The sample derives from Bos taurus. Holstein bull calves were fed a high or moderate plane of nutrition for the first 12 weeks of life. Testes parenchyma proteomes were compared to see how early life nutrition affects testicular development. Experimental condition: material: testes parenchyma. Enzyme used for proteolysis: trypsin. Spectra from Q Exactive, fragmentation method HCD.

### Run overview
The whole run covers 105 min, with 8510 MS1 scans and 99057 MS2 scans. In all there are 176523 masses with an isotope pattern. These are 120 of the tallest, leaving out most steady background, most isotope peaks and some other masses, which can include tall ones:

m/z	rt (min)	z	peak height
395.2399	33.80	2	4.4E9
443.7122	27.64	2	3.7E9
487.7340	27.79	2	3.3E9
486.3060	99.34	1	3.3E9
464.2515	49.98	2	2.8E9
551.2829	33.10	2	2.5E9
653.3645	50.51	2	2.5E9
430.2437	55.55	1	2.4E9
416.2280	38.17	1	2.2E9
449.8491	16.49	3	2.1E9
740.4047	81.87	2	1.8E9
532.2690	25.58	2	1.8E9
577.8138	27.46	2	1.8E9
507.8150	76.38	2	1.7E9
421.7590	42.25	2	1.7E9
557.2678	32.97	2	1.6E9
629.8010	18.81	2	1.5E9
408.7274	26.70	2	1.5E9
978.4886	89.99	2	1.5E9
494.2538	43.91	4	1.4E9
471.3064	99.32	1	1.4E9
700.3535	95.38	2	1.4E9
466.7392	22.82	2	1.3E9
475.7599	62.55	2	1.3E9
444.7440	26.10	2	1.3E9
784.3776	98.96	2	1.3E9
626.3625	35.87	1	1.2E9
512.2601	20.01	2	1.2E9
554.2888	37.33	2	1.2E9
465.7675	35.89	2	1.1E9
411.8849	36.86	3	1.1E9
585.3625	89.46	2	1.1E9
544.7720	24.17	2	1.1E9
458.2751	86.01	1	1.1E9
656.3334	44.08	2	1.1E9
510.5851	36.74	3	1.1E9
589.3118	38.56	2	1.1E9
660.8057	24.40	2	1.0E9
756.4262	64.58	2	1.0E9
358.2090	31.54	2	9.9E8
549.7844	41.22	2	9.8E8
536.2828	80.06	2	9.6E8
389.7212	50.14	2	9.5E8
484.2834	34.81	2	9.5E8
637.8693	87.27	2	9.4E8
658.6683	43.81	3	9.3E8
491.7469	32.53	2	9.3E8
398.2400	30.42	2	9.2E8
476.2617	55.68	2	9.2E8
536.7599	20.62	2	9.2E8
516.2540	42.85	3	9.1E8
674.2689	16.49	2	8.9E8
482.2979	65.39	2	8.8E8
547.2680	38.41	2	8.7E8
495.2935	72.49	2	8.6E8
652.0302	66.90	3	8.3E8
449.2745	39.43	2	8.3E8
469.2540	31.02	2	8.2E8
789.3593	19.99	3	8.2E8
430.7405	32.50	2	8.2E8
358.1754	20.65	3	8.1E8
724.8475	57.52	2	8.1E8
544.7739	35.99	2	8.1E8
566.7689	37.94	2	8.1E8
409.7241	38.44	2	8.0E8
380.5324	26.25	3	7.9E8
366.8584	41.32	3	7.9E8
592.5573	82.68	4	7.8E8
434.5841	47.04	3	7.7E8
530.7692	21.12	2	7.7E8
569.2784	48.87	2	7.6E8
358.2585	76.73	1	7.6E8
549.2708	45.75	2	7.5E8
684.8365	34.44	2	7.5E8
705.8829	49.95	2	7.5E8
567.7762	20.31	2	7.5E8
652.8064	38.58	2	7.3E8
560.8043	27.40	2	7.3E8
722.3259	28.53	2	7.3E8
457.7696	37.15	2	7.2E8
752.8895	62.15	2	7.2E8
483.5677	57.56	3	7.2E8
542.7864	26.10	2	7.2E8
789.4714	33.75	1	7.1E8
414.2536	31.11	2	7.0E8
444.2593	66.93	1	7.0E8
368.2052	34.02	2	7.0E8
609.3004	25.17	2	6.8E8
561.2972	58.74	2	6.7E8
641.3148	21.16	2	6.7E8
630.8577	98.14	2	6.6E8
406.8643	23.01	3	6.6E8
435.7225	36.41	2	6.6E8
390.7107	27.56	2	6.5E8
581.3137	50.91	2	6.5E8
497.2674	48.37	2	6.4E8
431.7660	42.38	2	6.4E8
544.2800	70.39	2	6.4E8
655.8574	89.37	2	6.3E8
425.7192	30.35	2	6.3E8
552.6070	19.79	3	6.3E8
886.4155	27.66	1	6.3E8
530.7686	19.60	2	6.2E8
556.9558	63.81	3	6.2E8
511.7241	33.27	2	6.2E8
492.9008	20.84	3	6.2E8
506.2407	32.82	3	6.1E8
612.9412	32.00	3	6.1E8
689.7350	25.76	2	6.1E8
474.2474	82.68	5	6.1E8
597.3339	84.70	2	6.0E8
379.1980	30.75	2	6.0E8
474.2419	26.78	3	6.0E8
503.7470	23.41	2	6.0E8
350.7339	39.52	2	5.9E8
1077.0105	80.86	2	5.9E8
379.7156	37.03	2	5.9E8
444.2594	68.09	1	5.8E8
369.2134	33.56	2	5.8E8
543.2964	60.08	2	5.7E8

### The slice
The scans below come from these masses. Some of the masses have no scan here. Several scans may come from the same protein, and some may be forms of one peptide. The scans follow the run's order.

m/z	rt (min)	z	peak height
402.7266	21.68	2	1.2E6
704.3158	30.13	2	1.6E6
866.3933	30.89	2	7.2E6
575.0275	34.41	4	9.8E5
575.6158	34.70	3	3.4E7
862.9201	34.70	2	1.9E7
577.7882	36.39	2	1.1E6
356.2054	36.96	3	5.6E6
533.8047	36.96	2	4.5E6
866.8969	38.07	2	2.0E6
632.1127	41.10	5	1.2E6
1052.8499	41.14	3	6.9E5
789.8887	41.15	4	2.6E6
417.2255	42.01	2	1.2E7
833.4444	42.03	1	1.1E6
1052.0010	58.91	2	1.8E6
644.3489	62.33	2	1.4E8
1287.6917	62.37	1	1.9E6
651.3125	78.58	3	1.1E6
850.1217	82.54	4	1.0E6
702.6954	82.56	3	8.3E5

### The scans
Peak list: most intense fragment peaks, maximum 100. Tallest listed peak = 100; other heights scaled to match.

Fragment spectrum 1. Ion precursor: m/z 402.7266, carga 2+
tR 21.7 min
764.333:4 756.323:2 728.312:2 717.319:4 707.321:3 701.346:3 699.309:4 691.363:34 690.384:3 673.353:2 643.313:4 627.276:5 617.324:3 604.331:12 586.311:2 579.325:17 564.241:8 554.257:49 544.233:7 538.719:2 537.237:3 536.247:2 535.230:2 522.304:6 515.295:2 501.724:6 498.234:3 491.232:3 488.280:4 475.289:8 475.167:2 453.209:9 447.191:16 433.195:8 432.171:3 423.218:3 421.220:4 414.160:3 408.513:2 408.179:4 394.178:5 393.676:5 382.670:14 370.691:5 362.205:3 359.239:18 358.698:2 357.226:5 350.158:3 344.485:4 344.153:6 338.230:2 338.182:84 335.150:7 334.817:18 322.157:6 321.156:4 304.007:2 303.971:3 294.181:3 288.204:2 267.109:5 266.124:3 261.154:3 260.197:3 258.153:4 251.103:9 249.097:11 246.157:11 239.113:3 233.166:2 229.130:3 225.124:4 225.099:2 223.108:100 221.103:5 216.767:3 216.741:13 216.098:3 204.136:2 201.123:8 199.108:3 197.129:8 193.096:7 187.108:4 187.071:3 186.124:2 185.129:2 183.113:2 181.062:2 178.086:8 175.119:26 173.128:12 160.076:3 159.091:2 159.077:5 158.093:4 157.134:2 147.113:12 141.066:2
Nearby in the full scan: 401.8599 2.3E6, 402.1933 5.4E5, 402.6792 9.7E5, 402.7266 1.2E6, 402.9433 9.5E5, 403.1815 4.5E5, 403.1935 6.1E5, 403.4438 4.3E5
Sequence: LSESGAIK
Posterior probability: 90%
Protein: Phosducin-like protein 3 (PDCL3, Q0VCW8)
Fragment matches:
147.113,y1
173.128,a2
183.113,b2-H2O
201.123,b2
260.197,y2
475.289,y5
604.331,y6
673.353,y7-H2O
691.363,y7
Looks chimeric with: HEERPDEHGYIAR (4+), giving y1 175.119, y2 246.157, b2 267.109, y3 359.239, y4 522.304, y5 579.325, b6 764.333

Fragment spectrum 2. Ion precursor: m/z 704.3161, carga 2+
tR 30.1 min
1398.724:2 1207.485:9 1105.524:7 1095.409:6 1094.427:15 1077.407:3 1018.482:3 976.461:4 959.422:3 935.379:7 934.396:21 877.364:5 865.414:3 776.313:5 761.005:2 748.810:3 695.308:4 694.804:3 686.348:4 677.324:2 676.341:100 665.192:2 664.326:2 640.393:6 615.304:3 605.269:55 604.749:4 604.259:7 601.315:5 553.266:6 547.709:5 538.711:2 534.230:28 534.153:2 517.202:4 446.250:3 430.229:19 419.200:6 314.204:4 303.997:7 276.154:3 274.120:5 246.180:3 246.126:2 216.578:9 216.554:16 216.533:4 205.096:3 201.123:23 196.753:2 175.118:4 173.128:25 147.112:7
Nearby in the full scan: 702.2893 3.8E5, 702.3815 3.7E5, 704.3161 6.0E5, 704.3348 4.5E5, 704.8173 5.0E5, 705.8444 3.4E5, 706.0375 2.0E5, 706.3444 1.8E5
Sequence: TVLC[+57.0215]GTC[+57.0215]GQ[+0.9840]PADK
Posterior probability: 95%
Protein: Prelamin-A/C (LMNA, A0AAA9SIS5)
Fragment matches:
147.112,y1
173.128,a2
201.123,b2
314.204,b3
430.229,y4
538.711,y10-H2O^2
547.709,y10^2
604.259,y11^2
695.308,precursor-H2O^2
776.313,y7
877.364,y8
934.396,y9
1077.407,y10-NH3
1094.427,y10
1207.485,y11

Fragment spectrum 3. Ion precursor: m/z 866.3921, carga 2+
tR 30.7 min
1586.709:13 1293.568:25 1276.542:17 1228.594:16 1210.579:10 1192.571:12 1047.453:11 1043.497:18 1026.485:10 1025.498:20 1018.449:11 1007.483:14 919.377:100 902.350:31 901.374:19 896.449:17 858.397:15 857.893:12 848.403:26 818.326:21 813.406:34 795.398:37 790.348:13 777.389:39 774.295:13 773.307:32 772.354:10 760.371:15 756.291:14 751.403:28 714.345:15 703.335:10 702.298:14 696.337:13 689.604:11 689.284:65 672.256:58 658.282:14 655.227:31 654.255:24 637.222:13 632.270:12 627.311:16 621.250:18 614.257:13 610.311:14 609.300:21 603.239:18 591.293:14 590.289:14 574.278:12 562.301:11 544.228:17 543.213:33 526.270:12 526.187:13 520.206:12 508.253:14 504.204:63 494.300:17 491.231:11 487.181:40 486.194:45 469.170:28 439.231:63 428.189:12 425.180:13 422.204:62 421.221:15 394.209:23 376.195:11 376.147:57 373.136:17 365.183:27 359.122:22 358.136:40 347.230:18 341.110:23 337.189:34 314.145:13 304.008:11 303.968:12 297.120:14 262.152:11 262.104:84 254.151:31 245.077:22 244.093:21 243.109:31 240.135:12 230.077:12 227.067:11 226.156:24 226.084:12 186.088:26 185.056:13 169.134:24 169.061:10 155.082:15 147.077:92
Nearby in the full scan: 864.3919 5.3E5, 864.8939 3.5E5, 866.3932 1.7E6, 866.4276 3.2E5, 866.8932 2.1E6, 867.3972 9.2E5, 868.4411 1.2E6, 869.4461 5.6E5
Sequence: GQGPVSTSVTEGQQNDQ
Posterior probability: 99%
Protein: Protein SEC13 homolog (SEC13, Q3ZCC9)
Fragment matches:
147.077,y1
155.082,internal GP
169.061,b2-NH3
186.088,b2
226.084,b3-NH3
230.077,internal ND
243.109,b3
244.093,y2-H2O
245.077,y2-NH3
254.151,internal GPV
262.104,y2
314.145,internal GQQ
358.136,y3-H2O
359.122,y3-NH3
376.147,y3
421.221,b5-H2O
422.204,b5-NH3
428.189,internal GQQN
439.231,b5
486.194,y4-H2O
487.181,y4-NH3
504.204,y4
508.253,b6-H2O
526.270,b6
609.300,b7-H2O
614.257,y5-H2O
627.311,b7
632.270,y5
672.256,y6-NH3
689.284,y6
696.337,b8-H2O
714.345,b8
795.398,b9-H2O
813.406,b9
818.326,y7
857.893,precursor-NH3^2
858.397,precursor-NH3^2+i
896.449,b10-H2O
901.374,y8-H2O
902.350,y8-NH3
919.377,y8
1018.449,y9
1025.498,b11-H2O
1026.485,b11-NH3
1043.497,b11
1210.579,b13-H2O
1228.594,b13
1276.542,y12-NH3
1293.568,y12

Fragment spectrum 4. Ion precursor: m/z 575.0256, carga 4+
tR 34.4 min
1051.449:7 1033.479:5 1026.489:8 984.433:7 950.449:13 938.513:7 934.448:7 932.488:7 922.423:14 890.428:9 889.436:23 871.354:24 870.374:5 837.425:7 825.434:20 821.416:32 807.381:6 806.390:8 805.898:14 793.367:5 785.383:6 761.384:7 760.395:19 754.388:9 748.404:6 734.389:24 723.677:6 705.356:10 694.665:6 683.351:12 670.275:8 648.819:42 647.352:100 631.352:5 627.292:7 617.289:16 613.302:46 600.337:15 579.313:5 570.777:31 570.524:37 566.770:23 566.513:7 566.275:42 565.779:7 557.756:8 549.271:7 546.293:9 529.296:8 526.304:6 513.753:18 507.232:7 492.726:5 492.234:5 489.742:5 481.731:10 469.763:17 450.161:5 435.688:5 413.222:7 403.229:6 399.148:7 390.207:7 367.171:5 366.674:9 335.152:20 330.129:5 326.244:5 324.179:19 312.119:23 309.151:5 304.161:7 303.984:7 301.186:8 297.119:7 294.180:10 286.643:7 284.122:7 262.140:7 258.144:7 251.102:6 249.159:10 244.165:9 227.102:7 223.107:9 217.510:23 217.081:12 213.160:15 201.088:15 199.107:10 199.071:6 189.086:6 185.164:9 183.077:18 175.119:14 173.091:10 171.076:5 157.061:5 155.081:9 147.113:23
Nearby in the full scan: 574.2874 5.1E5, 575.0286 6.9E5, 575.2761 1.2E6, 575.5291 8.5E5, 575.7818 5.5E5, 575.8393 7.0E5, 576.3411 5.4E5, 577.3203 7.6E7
Sequence: QSAERN[+0.9840]SNLAGAAHEELQQSR
Posterior probability: 35%
Also possible: QSAER[+0.9840]NSNLAGAAHEELQQSR (confidence 25%); Q[+0.9840]SAERNSNLAGAAHEELQQSR (confidence 20%); QSAERNSN[+0.9840]LAGAAHEELQQSR (confidence 5%)
Protein: Prelamin-A/C (LMNA, A0AAA9SIS5)
Fragment matches under the best match:
175.119,y1
199.071,b2-NH3
286.643,b5^2
335.152,b6-H2O^2
390.207,y3
399.148,b4-NH3
435.688,b8-H2O^2
492.234,b9-H2O^2
492.726,b9-NH3^2
513.753,y8^2
549.271,y9^2
570.524,precursor-H2O^4
570.777,precursor-NH3^4
613.302,y11^2
627.292,b13-H2O^2
631.352,y5
648.819,y12^2
670.275,b6-NH3
694.665,y19^3
705.356,y13^2
723.677,y20^3
760.395,y6
805.898,y15^2
870.374,b8-H2O
871.354,b8-NH3
889.436,y7
890.428,b17^2
984.433,b9-NH3
1026.489,y8

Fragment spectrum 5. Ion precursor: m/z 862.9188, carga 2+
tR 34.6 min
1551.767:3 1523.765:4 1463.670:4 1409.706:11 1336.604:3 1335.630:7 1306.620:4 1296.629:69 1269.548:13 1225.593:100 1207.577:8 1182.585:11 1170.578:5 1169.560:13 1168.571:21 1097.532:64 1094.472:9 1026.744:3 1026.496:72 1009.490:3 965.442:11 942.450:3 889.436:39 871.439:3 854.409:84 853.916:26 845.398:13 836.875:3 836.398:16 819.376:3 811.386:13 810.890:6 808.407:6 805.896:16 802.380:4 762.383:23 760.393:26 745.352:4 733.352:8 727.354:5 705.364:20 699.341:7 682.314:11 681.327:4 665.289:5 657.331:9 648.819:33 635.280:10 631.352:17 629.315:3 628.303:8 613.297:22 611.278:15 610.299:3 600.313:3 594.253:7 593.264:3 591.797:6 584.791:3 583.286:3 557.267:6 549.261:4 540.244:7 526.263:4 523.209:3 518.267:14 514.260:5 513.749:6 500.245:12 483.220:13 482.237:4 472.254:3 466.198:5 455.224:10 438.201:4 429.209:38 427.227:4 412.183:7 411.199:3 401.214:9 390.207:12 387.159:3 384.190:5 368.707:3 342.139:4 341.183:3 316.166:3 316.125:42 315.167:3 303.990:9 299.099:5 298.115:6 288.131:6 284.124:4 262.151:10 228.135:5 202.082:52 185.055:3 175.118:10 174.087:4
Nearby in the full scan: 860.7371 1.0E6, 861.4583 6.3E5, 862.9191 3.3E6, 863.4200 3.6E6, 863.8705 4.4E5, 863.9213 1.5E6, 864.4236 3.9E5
Sequence: NSNLAGAAHEELQQSR
Posterior probability: 99%
Protein: Prelamin-A/C (LMNA, A0AAA9SIS5)
Fragment matches:
174.087,a2
175.118,y1
185.055,b2-NH3
202.082,b2
228.135,internal NL
262.151,y2
288.131,a3
298.115,b3-H2O
299.099,b3-NH3
315.167,internal SNL
316.125,b3
390.207,y3
401.214,a4
411.199,b4-H2O
412.183,b4-NH3
429.209,b4
472.254,a5
482.237,b5-H2O
483.220,b10^2
500.245,b5
513.749,y8^2
518.267,y4
540.244,b6-NH3
557.267,b6
584.791,y10^2
600.313,a7
610.299,b7-H2O
611.278,b7-NH3
613.297,y11^2
628.303,b7
631.352,y5
648.819,y12^2
681.327,b8-H2O
682.314,b8-NH3
699.341,b8
705.364,y13^2
760.393,y6
762.383,y14^2
805.896,y15^2
808.407,a9
819.376,b9-NH3
836.398,b9
853.916,precursor-H2O^2
854.409,precursor-NH3^2
889.436,y7
965.442,b10
1026.496,y8
1094.472,b11
1097.532,y9
1168.571,y10
1207.577,b12
1225.593,y11
1296.629,y12
1335.630,b13
1409.706,y13
1463.670,b14
1523.765,y14

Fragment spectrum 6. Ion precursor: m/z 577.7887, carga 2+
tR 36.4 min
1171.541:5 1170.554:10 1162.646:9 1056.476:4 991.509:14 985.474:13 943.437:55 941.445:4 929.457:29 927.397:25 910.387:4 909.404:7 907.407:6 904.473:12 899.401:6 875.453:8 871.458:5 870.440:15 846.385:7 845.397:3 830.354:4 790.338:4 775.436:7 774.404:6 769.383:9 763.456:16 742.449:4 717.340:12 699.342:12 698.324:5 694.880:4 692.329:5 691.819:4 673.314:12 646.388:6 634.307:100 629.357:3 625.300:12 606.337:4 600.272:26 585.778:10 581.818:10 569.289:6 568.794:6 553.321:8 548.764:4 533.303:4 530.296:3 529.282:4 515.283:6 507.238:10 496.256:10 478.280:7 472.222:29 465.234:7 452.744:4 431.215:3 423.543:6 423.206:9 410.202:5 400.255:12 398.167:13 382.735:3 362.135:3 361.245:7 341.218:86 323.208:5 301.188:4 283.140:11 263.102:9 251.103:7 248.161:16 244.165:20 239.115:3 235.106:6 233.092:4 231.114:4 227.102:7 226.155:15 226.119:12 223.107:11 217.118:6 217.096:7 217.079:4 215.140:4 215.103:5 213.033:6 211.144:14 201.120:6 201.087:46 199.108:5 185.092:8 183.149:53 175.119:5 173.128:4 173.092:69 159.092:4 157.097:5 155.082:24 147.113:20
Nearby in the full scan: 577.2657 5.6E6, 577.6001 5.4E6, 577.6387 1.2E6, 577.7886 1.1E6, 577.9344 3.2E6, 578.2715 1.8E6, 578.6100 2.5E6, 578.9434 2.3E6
Sequence: YSEELRETK
Posterior probability: 90%
Protein: Prelamin-A/C (LMNA, A0AAA9SIS5)
Fragment matches:
147.113,y1
223.107,a2
233.092,b2-H2O
248.161,y2
251.103,b2
362.135,b3-H2O
452.744,y7^2
496.256,y8^2
533.303,y4
629.357,y5-NH3
646.388,y5
775.436,y6
904.473,y7
907.407,b7
991.509,y8

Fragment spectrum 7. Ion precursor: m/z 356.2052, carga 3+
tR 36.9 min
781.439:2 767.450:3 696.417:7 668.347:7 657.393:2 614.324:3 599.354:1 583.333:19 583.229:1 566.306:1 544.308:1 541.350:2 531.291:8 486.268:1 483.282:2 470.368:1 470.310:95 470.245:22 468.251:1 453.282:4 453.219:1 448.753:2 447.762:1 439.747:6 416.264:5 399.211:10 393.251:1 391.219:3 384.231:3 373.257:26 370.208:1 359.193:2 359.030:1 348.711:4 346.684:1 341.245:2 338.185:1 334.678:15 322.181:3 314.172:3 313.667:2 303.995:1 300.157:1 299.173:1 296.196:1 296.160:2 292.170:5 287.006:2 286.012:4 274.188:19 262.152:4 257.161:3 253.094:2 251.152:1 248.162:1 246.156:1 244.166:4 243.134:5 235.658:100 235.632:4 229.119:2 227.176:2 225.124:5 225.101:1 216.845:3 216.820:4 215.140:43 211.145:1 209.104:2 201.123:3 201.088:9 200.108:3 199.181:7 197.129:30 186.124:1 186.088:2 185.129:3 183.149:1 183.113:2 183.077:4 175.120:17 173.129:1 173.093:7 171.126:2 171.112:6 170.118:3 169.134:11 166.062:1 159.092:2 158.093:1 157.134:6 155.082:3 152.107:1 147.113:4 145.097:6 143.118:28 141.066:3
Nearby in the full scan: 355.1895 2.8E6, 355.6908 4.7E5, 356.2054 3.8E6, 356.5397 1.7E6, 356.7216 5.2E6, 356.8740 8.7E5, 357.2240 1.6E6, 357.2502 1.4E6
Sequence: AVEALLAHSR
Posterior probability: 99%
Protein: Ribosomal L1 domain-containing protein 1 (RSL1D1, A4FV97)
Fragment matches:
143.118,a2
158.093,y1-NH3
171.112,b2
175.120,y1
200.108,y3^2
235.632,y4^2
262.152,y2
292.170,y5^2
296.160,internal EAL-H2O
300.157,b3
314.172,internal EAL
348.711,y6^2
384.231,y7^2
399.211,y3
439.747,y8-H2O^2
448.753,y8^2
453.219,y4-NH3
470.245,y4
566.306,y5-NH3
583.333,y5
696.417,y6
767.450,y7
Looks chimeric with: TALIHDGLAR (3+), giving b2 173.093, y2 246.156, y4 416.264, y5 531.291, y6 668.347, y7 781.439

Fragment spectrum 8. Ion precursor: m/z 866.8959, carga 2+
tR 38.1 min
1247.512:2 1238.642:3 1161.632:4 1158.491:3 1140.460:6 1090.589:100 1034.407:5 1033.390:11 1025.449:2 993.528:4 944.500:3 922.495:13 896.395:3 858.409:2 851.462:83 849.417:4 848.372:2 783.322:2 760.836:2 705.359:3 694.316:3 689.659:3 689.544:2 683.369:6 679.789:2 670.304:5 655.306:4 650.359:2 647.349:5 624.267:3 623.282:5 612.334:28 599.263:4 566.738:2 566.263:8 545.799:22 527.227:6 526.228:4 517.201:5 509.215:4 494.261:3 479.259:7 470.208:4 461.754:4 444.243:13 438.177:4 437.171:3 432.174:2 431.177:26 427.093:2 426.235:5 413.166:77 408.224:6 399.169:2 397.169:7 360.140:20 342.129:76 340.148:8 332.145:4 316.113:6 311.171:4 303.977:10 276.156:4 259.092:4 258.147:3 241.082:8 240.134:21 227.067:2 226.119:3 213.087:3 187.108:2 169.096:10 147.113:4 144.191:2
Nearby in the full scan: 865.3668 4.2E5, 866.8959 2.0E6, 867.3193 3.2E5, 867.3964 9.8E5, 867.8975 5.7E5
Sequence: not identified

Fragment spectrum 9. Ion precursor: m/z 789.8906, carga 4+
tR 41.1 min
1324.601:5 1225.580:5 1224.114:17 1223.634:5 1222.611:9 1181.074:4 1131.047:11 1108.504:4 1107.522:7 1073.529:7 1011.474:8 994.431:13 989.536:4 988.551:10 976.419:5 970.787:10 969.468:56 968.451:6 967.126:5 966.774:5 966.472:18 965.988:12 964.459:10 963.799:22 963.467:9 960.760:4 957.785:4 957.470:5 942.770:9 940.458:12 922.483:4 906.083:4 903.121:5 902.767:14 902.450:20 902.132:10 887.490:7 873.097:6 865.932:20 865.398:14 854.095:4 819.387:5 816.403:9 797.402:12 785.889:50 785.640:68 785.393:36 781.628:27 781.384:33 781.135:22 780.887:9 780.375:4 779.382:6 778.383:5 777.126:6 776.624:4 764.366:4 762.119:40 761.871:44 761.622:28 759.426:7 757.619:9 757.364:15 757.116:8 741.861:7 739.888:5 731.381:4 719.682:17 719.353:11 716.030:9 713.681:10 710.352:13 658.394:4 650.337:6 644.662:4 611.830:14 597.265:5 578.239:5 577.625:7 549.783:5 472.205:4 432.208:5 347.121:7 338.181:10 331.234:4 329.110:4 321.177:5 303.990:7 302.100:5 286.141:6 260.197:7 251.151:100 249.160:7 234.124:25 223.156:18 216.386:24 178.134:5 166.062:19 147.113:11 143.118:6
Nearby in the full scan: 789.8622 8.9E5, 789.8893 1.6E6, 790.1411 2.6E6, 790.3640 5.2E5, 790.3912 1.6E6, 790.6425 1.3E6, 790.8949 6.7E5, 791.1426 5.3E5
Sequence: LHSDSGISVDSQSLHDQQPHTQTAAGQALK
Posterior probability: 99%
Protein: Tumor necrosis factor receptor superfamily member 16 (NGFR, A0AAA9RXI7)
Fragment matches:
147.113,y1
223.156,a2
251.151,b2
260.197,y2
331.234,y3
338.181,b3
347.121,internal SDSG
577.625,y16^3
597.265,b6
611.830,y12^2
658.394,y7
710.352,b7
716.030,y20^3
731.381,y14-NH3^2
739.888,y14^2
757.364,b21^3
759.426,y8
761.622,y29^4
761.871,y29^4+i
762.119,y29^4+2i
785.393,precursor-H2O^4
785.640,precursor-NH3^4
785.889,precursor-NH3^4+i
797.402,y15^2
816.403,y23^3
854.095,y24^3
865.932,y16^2
873.097,y25^3
887.490,y9
922.483,y17^2
940.458,y27^3
942.770,b27^3
957.470,y18-NH3^2
965.988,y18^2
969.468,y28^3
988.551,y10
1011.474,b10
1073.529,y20^2
1131.047,y21^2
1224.114,y23^2

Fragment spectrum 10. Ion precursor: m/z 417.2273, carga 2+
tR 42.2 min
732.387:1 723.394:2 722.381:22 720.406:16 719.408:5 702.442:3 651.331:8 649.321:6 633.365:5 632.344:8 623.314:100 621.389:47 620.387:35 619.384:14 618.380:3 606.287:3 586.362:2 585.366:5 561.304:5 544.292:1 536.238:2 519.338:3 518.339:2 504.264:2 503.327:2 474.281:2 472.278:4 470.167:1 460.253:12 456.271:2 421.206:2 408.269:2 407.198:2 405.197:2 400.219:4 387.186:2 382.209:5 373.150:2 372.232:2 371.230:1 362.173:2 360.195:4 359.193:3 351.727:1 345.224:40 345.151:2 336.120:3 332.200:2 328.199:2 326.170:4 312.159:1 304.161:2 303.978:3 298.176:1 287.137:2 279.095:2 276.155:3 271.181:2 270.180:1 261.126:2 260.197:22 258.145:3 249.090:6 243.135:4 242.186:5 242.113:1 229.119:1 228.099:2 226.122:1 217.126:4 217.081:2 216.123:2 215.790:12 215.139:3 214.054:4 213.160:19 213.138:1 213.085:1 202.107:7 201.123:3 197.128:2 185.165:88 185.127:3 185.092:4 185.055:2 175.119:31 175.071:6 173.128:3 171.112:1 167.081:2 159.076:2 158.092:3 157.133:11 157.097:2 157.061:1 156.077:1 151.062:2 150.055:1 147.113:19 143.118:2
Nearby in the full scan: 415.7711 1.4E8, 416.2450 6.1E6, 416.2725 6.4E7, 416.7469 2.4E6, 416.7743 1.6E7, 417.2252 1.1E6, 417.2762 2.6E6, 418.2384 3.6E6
Sequence: TM[+15.9949]LPDLK
Posterior probability: 90%
Protein: Protein diaphanous homolog 2 (DIAPH2, A0A3Q1MNK0)
Fragment matches:
147.113,y1
185.092,b2-CH4SO
242.186,y2-H2O
249.090,b2
260.197,y2
298.176,b3-CH4SO
362.173,b3
472.278,y4
585.366,y5
732.387,y6

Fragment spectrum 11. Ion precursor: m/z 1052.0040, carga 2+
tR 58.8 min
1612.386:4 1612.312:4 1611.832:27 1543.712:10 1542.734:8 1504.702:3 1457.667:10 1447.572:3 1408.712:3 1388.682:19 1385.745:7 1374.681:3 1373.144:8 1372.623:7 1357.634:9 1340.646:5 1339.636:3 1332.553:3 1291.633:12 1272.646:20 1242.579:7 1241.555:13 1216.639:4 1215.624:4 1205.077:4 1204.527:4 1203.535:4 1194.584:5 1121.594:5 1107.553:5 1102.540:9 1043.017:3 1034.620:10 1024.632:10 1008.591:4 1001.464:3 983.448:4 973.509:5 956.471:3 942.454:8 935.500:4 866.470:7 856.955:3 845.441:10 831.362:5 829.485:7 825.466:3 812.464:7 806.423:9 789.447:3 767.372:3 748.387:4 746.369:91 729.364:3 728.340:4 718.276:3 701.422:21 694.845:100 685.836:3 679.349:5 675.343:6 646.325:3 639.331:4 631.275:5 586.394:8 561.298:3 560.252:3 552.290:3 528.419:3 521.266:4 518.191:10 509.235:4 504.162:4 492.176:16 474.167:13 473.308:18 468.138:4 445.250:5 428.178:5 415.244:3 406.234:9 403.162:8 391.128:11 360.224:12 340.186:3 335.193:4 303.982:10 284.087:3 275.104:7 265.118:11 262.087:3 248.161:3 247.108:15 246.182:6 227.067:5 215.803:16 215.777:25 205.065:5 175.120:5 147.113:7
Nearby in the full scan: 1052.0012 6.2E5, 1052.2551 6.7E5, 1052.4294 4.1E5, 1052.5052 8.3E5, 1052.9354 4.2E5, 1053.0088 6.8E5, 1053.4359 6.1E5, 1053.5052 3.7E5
Sequence: M[+15.9949]GGETPELGLEQVPQDASTK
Posterior probability: 99%
Protein: Apoptosis regulator BAX (BAX, O02703)
Fragment matches:
147.113,y1
205.065,b2
248.161,y2
262.087,b3
335.193,y3
340.186,internal PEL
391.128,b4
406.234,y4
428.178,b5-CH4SO
474.167,b5-H2O
492.176,b5
521.266,y5
718.276,b7
746.369,y7
806.423,y15^2
831.362,b8
845.441,y8
856.955,y16^2
956.471,y9-NH3
973.509,y9
983.448,b10-H2O
1001.464,b10
1102.540,y10
1215.624,y11
1241.555,b12-NH3
1272.646,y12
1339.636,b13-H2O
1340.646,b13-H2O+i
1357.634,b13
1385.745,y13
1611.832,y15

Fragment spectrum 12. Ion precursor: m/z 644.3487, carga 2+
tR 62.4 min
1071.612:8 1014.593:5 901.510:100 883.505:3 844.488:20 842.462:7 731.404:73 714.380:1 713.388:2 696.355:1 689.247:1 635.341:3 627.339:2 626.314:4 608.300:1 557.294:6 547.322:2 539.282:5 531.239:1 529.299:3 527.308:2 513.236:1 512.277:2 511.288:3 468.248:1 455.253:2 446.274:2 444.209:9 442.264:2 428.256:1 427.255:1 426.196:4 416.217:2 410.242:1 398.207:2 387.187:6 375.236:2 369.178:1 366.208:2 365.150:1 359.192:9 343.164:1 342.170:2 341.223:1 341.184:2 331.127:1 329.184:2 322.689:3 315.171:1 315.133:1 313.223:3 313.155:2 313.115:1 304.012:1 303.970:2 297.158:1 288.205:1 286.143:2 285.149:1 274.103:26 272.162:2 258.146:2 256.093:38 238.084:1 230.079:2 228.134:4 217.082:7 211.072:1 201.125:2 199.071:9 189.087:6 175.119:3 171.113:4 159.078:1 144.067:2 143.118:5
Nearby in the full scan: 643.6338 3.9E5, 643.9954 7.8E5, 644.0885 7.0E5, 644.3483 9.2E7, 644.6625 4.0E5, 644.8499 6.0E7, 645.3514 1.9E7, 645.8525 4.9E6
Sequence: DTGLGLSPTASLR
Posterior probability: 99%
Protein: Alpha-2-macroglobulin (A2M, Q7SIH1)
Fragment matches:
143.118,internal GL-CO
171.113,internal GL
175.119,y1
189.087,a2
199.071,b2-H2O
201.125,internal LS
217.082,b2
228.134,internal GLG
256.093,b3-H2O
258.146,internal GLS
272.162,internal TGL
274.103,b3
288.205,y2
322.689,y6^2
329.184,internal TGLG
359.192,a4
366.208,y7^2
369.178,b4-H2O
375.236,y3
387.187,b4
416.217,a5
426.196,b5-H2O
444.209,b5
446.274,y4
527.308,y11-H2O^2
529.299,a6
539.282,b6-H2O
547.322,y5
557.294,b6
626.314,b7-H2O
635.341,precursor-H2O^2
713.388,y7-H2O
714.380,y7-NH3
731.404,y7
844.488,y8
883.505,y9-H2O
901.510,y9
1014.593,y10
1071.612,y11

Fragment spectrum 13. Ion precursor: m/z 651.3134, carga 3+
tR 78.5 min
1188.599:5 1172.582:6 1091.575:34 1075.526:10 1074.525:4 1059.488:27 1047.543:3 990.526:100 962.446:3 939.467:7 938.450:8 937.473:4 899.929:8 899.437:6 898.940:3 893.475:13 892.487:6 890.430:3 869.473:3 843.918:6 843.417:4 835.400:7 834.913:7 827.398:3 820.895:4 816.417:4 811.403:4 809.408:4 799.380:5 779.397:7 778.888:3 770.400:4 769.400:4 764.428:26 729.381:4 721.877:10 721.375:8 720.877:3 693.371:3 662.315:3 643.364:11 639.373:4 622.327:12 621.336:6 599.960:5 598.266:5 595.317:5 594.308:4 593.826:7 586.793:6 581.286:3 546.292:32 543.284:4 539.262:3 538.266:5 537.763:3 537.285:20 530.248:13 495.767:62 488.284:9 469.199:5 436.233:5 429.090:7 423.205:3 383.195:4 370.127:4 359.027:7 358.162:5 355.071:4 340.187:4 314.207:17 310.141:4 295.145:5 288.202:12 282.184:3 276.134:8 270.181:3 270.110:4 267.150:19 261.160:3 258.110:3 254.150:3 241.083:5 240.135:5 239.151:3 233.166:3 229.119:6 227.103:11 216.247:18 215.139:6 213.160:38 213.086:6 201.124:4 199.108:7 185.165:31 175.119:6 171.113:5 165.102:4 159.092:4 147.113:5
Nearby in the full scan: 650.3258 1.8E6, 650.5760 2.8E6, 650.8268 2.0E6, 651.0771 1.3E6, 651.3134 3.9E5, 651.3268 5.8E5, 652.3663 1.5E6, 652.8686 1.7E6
Sequence: FFQEEVIPYHAEWEK
Posterior probability: 90%
Protein: Long-chain specific acyl-CoA dehydrogenase, mitochondrial (ACADL, A0AAA9U0U6)
Fragment matches:
147.113,y1
159.092,immonium W
267.150,a2
295.145,b2
423.205,b3
530.248,y8^2
586.793,y9^2
662.315,y5
799.380,y6
820.895,y13-NH3^2
962.446,y7
1059.488,y8
1172.582,y9

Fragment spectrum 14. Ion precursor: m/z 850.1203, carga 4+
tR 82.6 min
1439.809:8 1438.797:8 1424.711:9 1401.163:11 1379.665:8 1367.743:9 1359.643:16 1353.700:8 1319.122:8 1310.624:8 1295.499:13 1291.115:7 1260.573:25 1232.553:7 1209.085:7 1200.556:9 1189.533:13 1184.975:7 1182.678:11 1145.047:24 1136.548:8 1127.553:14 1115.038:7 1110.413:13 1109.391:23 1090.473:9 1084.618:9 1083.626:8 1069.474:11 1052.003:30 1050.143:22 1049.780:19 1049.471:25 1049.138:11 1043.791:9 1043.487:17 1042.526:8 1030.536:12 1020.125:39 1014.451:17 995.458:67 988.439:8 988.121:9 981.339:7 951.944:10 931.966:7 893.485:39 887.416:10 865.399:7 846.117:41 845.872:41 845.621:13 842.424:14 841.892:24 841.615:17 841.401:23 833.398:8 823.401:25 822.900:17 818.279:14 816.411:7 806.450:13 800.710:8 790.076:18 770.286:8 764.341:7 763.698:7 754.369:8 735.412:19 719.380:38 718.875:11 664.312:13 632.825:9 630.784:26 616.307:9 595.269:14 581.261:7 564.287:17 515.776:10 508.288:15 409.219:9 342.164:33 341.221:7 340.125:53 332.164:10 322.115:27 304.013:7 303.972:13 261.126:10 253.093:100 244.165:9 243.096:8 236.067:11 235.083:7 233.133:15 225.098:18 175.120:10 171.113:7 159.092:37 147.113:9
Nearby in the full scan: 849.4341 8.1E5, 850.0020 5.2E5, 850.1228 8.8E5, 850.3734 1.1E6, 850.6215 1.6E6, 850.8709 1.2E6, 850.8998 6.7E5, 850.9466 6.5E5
Sequence: no peptide assigned

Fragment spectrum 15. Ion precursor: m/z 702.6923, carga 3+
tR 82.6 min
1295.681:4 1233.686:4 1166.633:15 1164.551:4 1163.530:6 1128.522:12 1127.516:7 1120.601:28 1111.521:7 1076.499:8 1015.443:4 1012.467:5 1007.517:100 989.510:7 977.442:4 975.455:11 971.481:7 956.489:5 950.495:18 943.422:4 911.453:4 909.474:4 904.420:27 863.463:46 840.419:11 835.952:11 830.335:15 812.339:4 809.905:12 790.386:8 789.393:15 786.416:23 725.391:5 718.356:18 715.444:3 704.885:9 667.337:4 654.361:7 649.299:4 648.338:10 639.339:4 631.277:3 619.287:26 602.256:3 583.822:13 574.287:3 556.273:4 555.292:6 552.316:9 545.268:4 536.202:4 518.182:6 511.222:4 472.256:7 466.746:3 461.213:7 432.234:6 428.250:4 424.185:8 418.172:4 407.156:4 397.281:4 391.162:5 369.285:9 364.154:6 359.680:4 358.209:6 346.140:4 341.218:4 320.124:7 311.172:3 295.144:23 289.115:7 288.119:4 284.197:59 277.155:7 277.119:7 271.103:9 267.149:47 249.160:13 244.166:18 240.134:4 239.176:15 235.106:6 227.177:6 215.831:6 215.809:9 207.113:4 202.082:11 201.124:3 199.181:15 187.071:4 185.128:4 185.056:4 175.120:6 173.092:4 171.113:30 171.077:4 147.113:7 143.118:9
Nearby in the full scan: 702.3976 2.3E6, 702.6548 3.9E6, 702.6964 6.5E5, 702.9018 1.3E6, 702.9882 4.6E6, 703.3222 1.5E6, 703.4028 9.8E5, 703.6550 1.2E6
Sequence: SNSFVYLEPLPRELPC[+57.0215]GK
Posterior probability: 99%
Protein: Alpha-2-macroglobulin (A2M, Q7SIH1)
Fragment matches:
147.113,y1
185.056,b2-NH3
202.082,b2
271.103,b3-H2O
289.115,b3
418.172,b4-H2O
461.213,y4
583.822,y10^2
639.339,y11-H2O^2
648.338,y11^2
704.885,y12^2
786.416,y13^2
835.952,y14^2
909.474,y15^2
956.489,y8
971.481,b17-H2O^2
1166.633,y10
1295.681,y11
Looks chimeric with: VALIGSPVDLTYR (2+), giving b2 171.113, y1 175.120, b3 284.197, b4 397.281, y4 552.316, y5 667.337, y7 863.463, y8 950.495, y9 1007.517, y10 1120.601, y11 1233.686

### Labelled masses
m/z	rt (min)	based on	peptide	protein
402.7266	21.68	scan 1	LSESGAIK	PDCL3
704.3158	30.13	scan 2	TVLC[+57.0215]GTC[+57.0215]GQ[+0.9840]PADK	LMNA
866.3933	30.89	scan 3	GQGPVSTSVTEGQQNDQ	SEC13
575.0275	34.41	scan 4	QSAERN[+0.9840]SNLAGAAHEELQQSR (site uncertain)	LMNA
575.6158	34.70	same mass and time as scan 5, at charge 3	NSNLAGAAHEELQQSR	LMNA
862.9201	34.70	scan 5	NSNLAGAAHEELQQSR	LMNA
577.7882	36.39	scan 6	YSEELRETK	LMNA
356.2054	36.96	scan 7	AVEALLAHSR	RSL1D1
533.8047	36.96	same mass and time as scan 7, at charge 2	AVEALLAHSR	RSL1D1
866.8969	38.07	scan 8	no label	-
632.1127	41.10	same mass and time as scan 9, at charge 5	LHSDSGISVDSQSLHDQQPHTQTAAGQALK	NGFR
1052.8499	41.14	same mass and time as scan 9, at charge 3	LHSDSGISVDSQSLHDQQPHTQTAAGQALK	NGFR
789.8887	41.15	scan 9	LHSDSGISVDSQSLHDQQPHTQTAAGQALK	NGFR
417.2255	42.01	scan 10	TM[+15.9949]LPDLK	DIAPH2
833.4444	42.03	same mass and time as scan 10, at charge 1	TM[+15.9949]LPDLK	DIAPH2
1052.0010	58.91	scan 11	M[+15.9949]GGETPELGLEQVPQDASTK	BAX
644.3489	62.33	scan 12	DTGLGLSPTASLR	A2M
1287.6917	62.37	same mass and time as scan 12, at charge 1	DTGLGLSPTASLR	A2M
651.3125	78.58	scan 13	FFQEEVIPYHAEWEK	ACADL
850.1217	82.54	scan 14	no label	-
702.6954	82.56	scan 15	SNSFVYLEPLPRELPC[+57.0215]GK	A2M

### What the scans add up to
- Scans 2, 4, 5 and 6: 4 peptides of Prelamin-A/C (LMNA, A0AAA9SIS5). These scans cover residues 211-219, 276-296 and 586-598 of its 716 residues.
- Scans 12 and 15: 2 peptides of Alpha-2-macroglobulin (A2M, Q7SIH1). These scans cover residues 455-472 and 777-789 of its 1510 residues.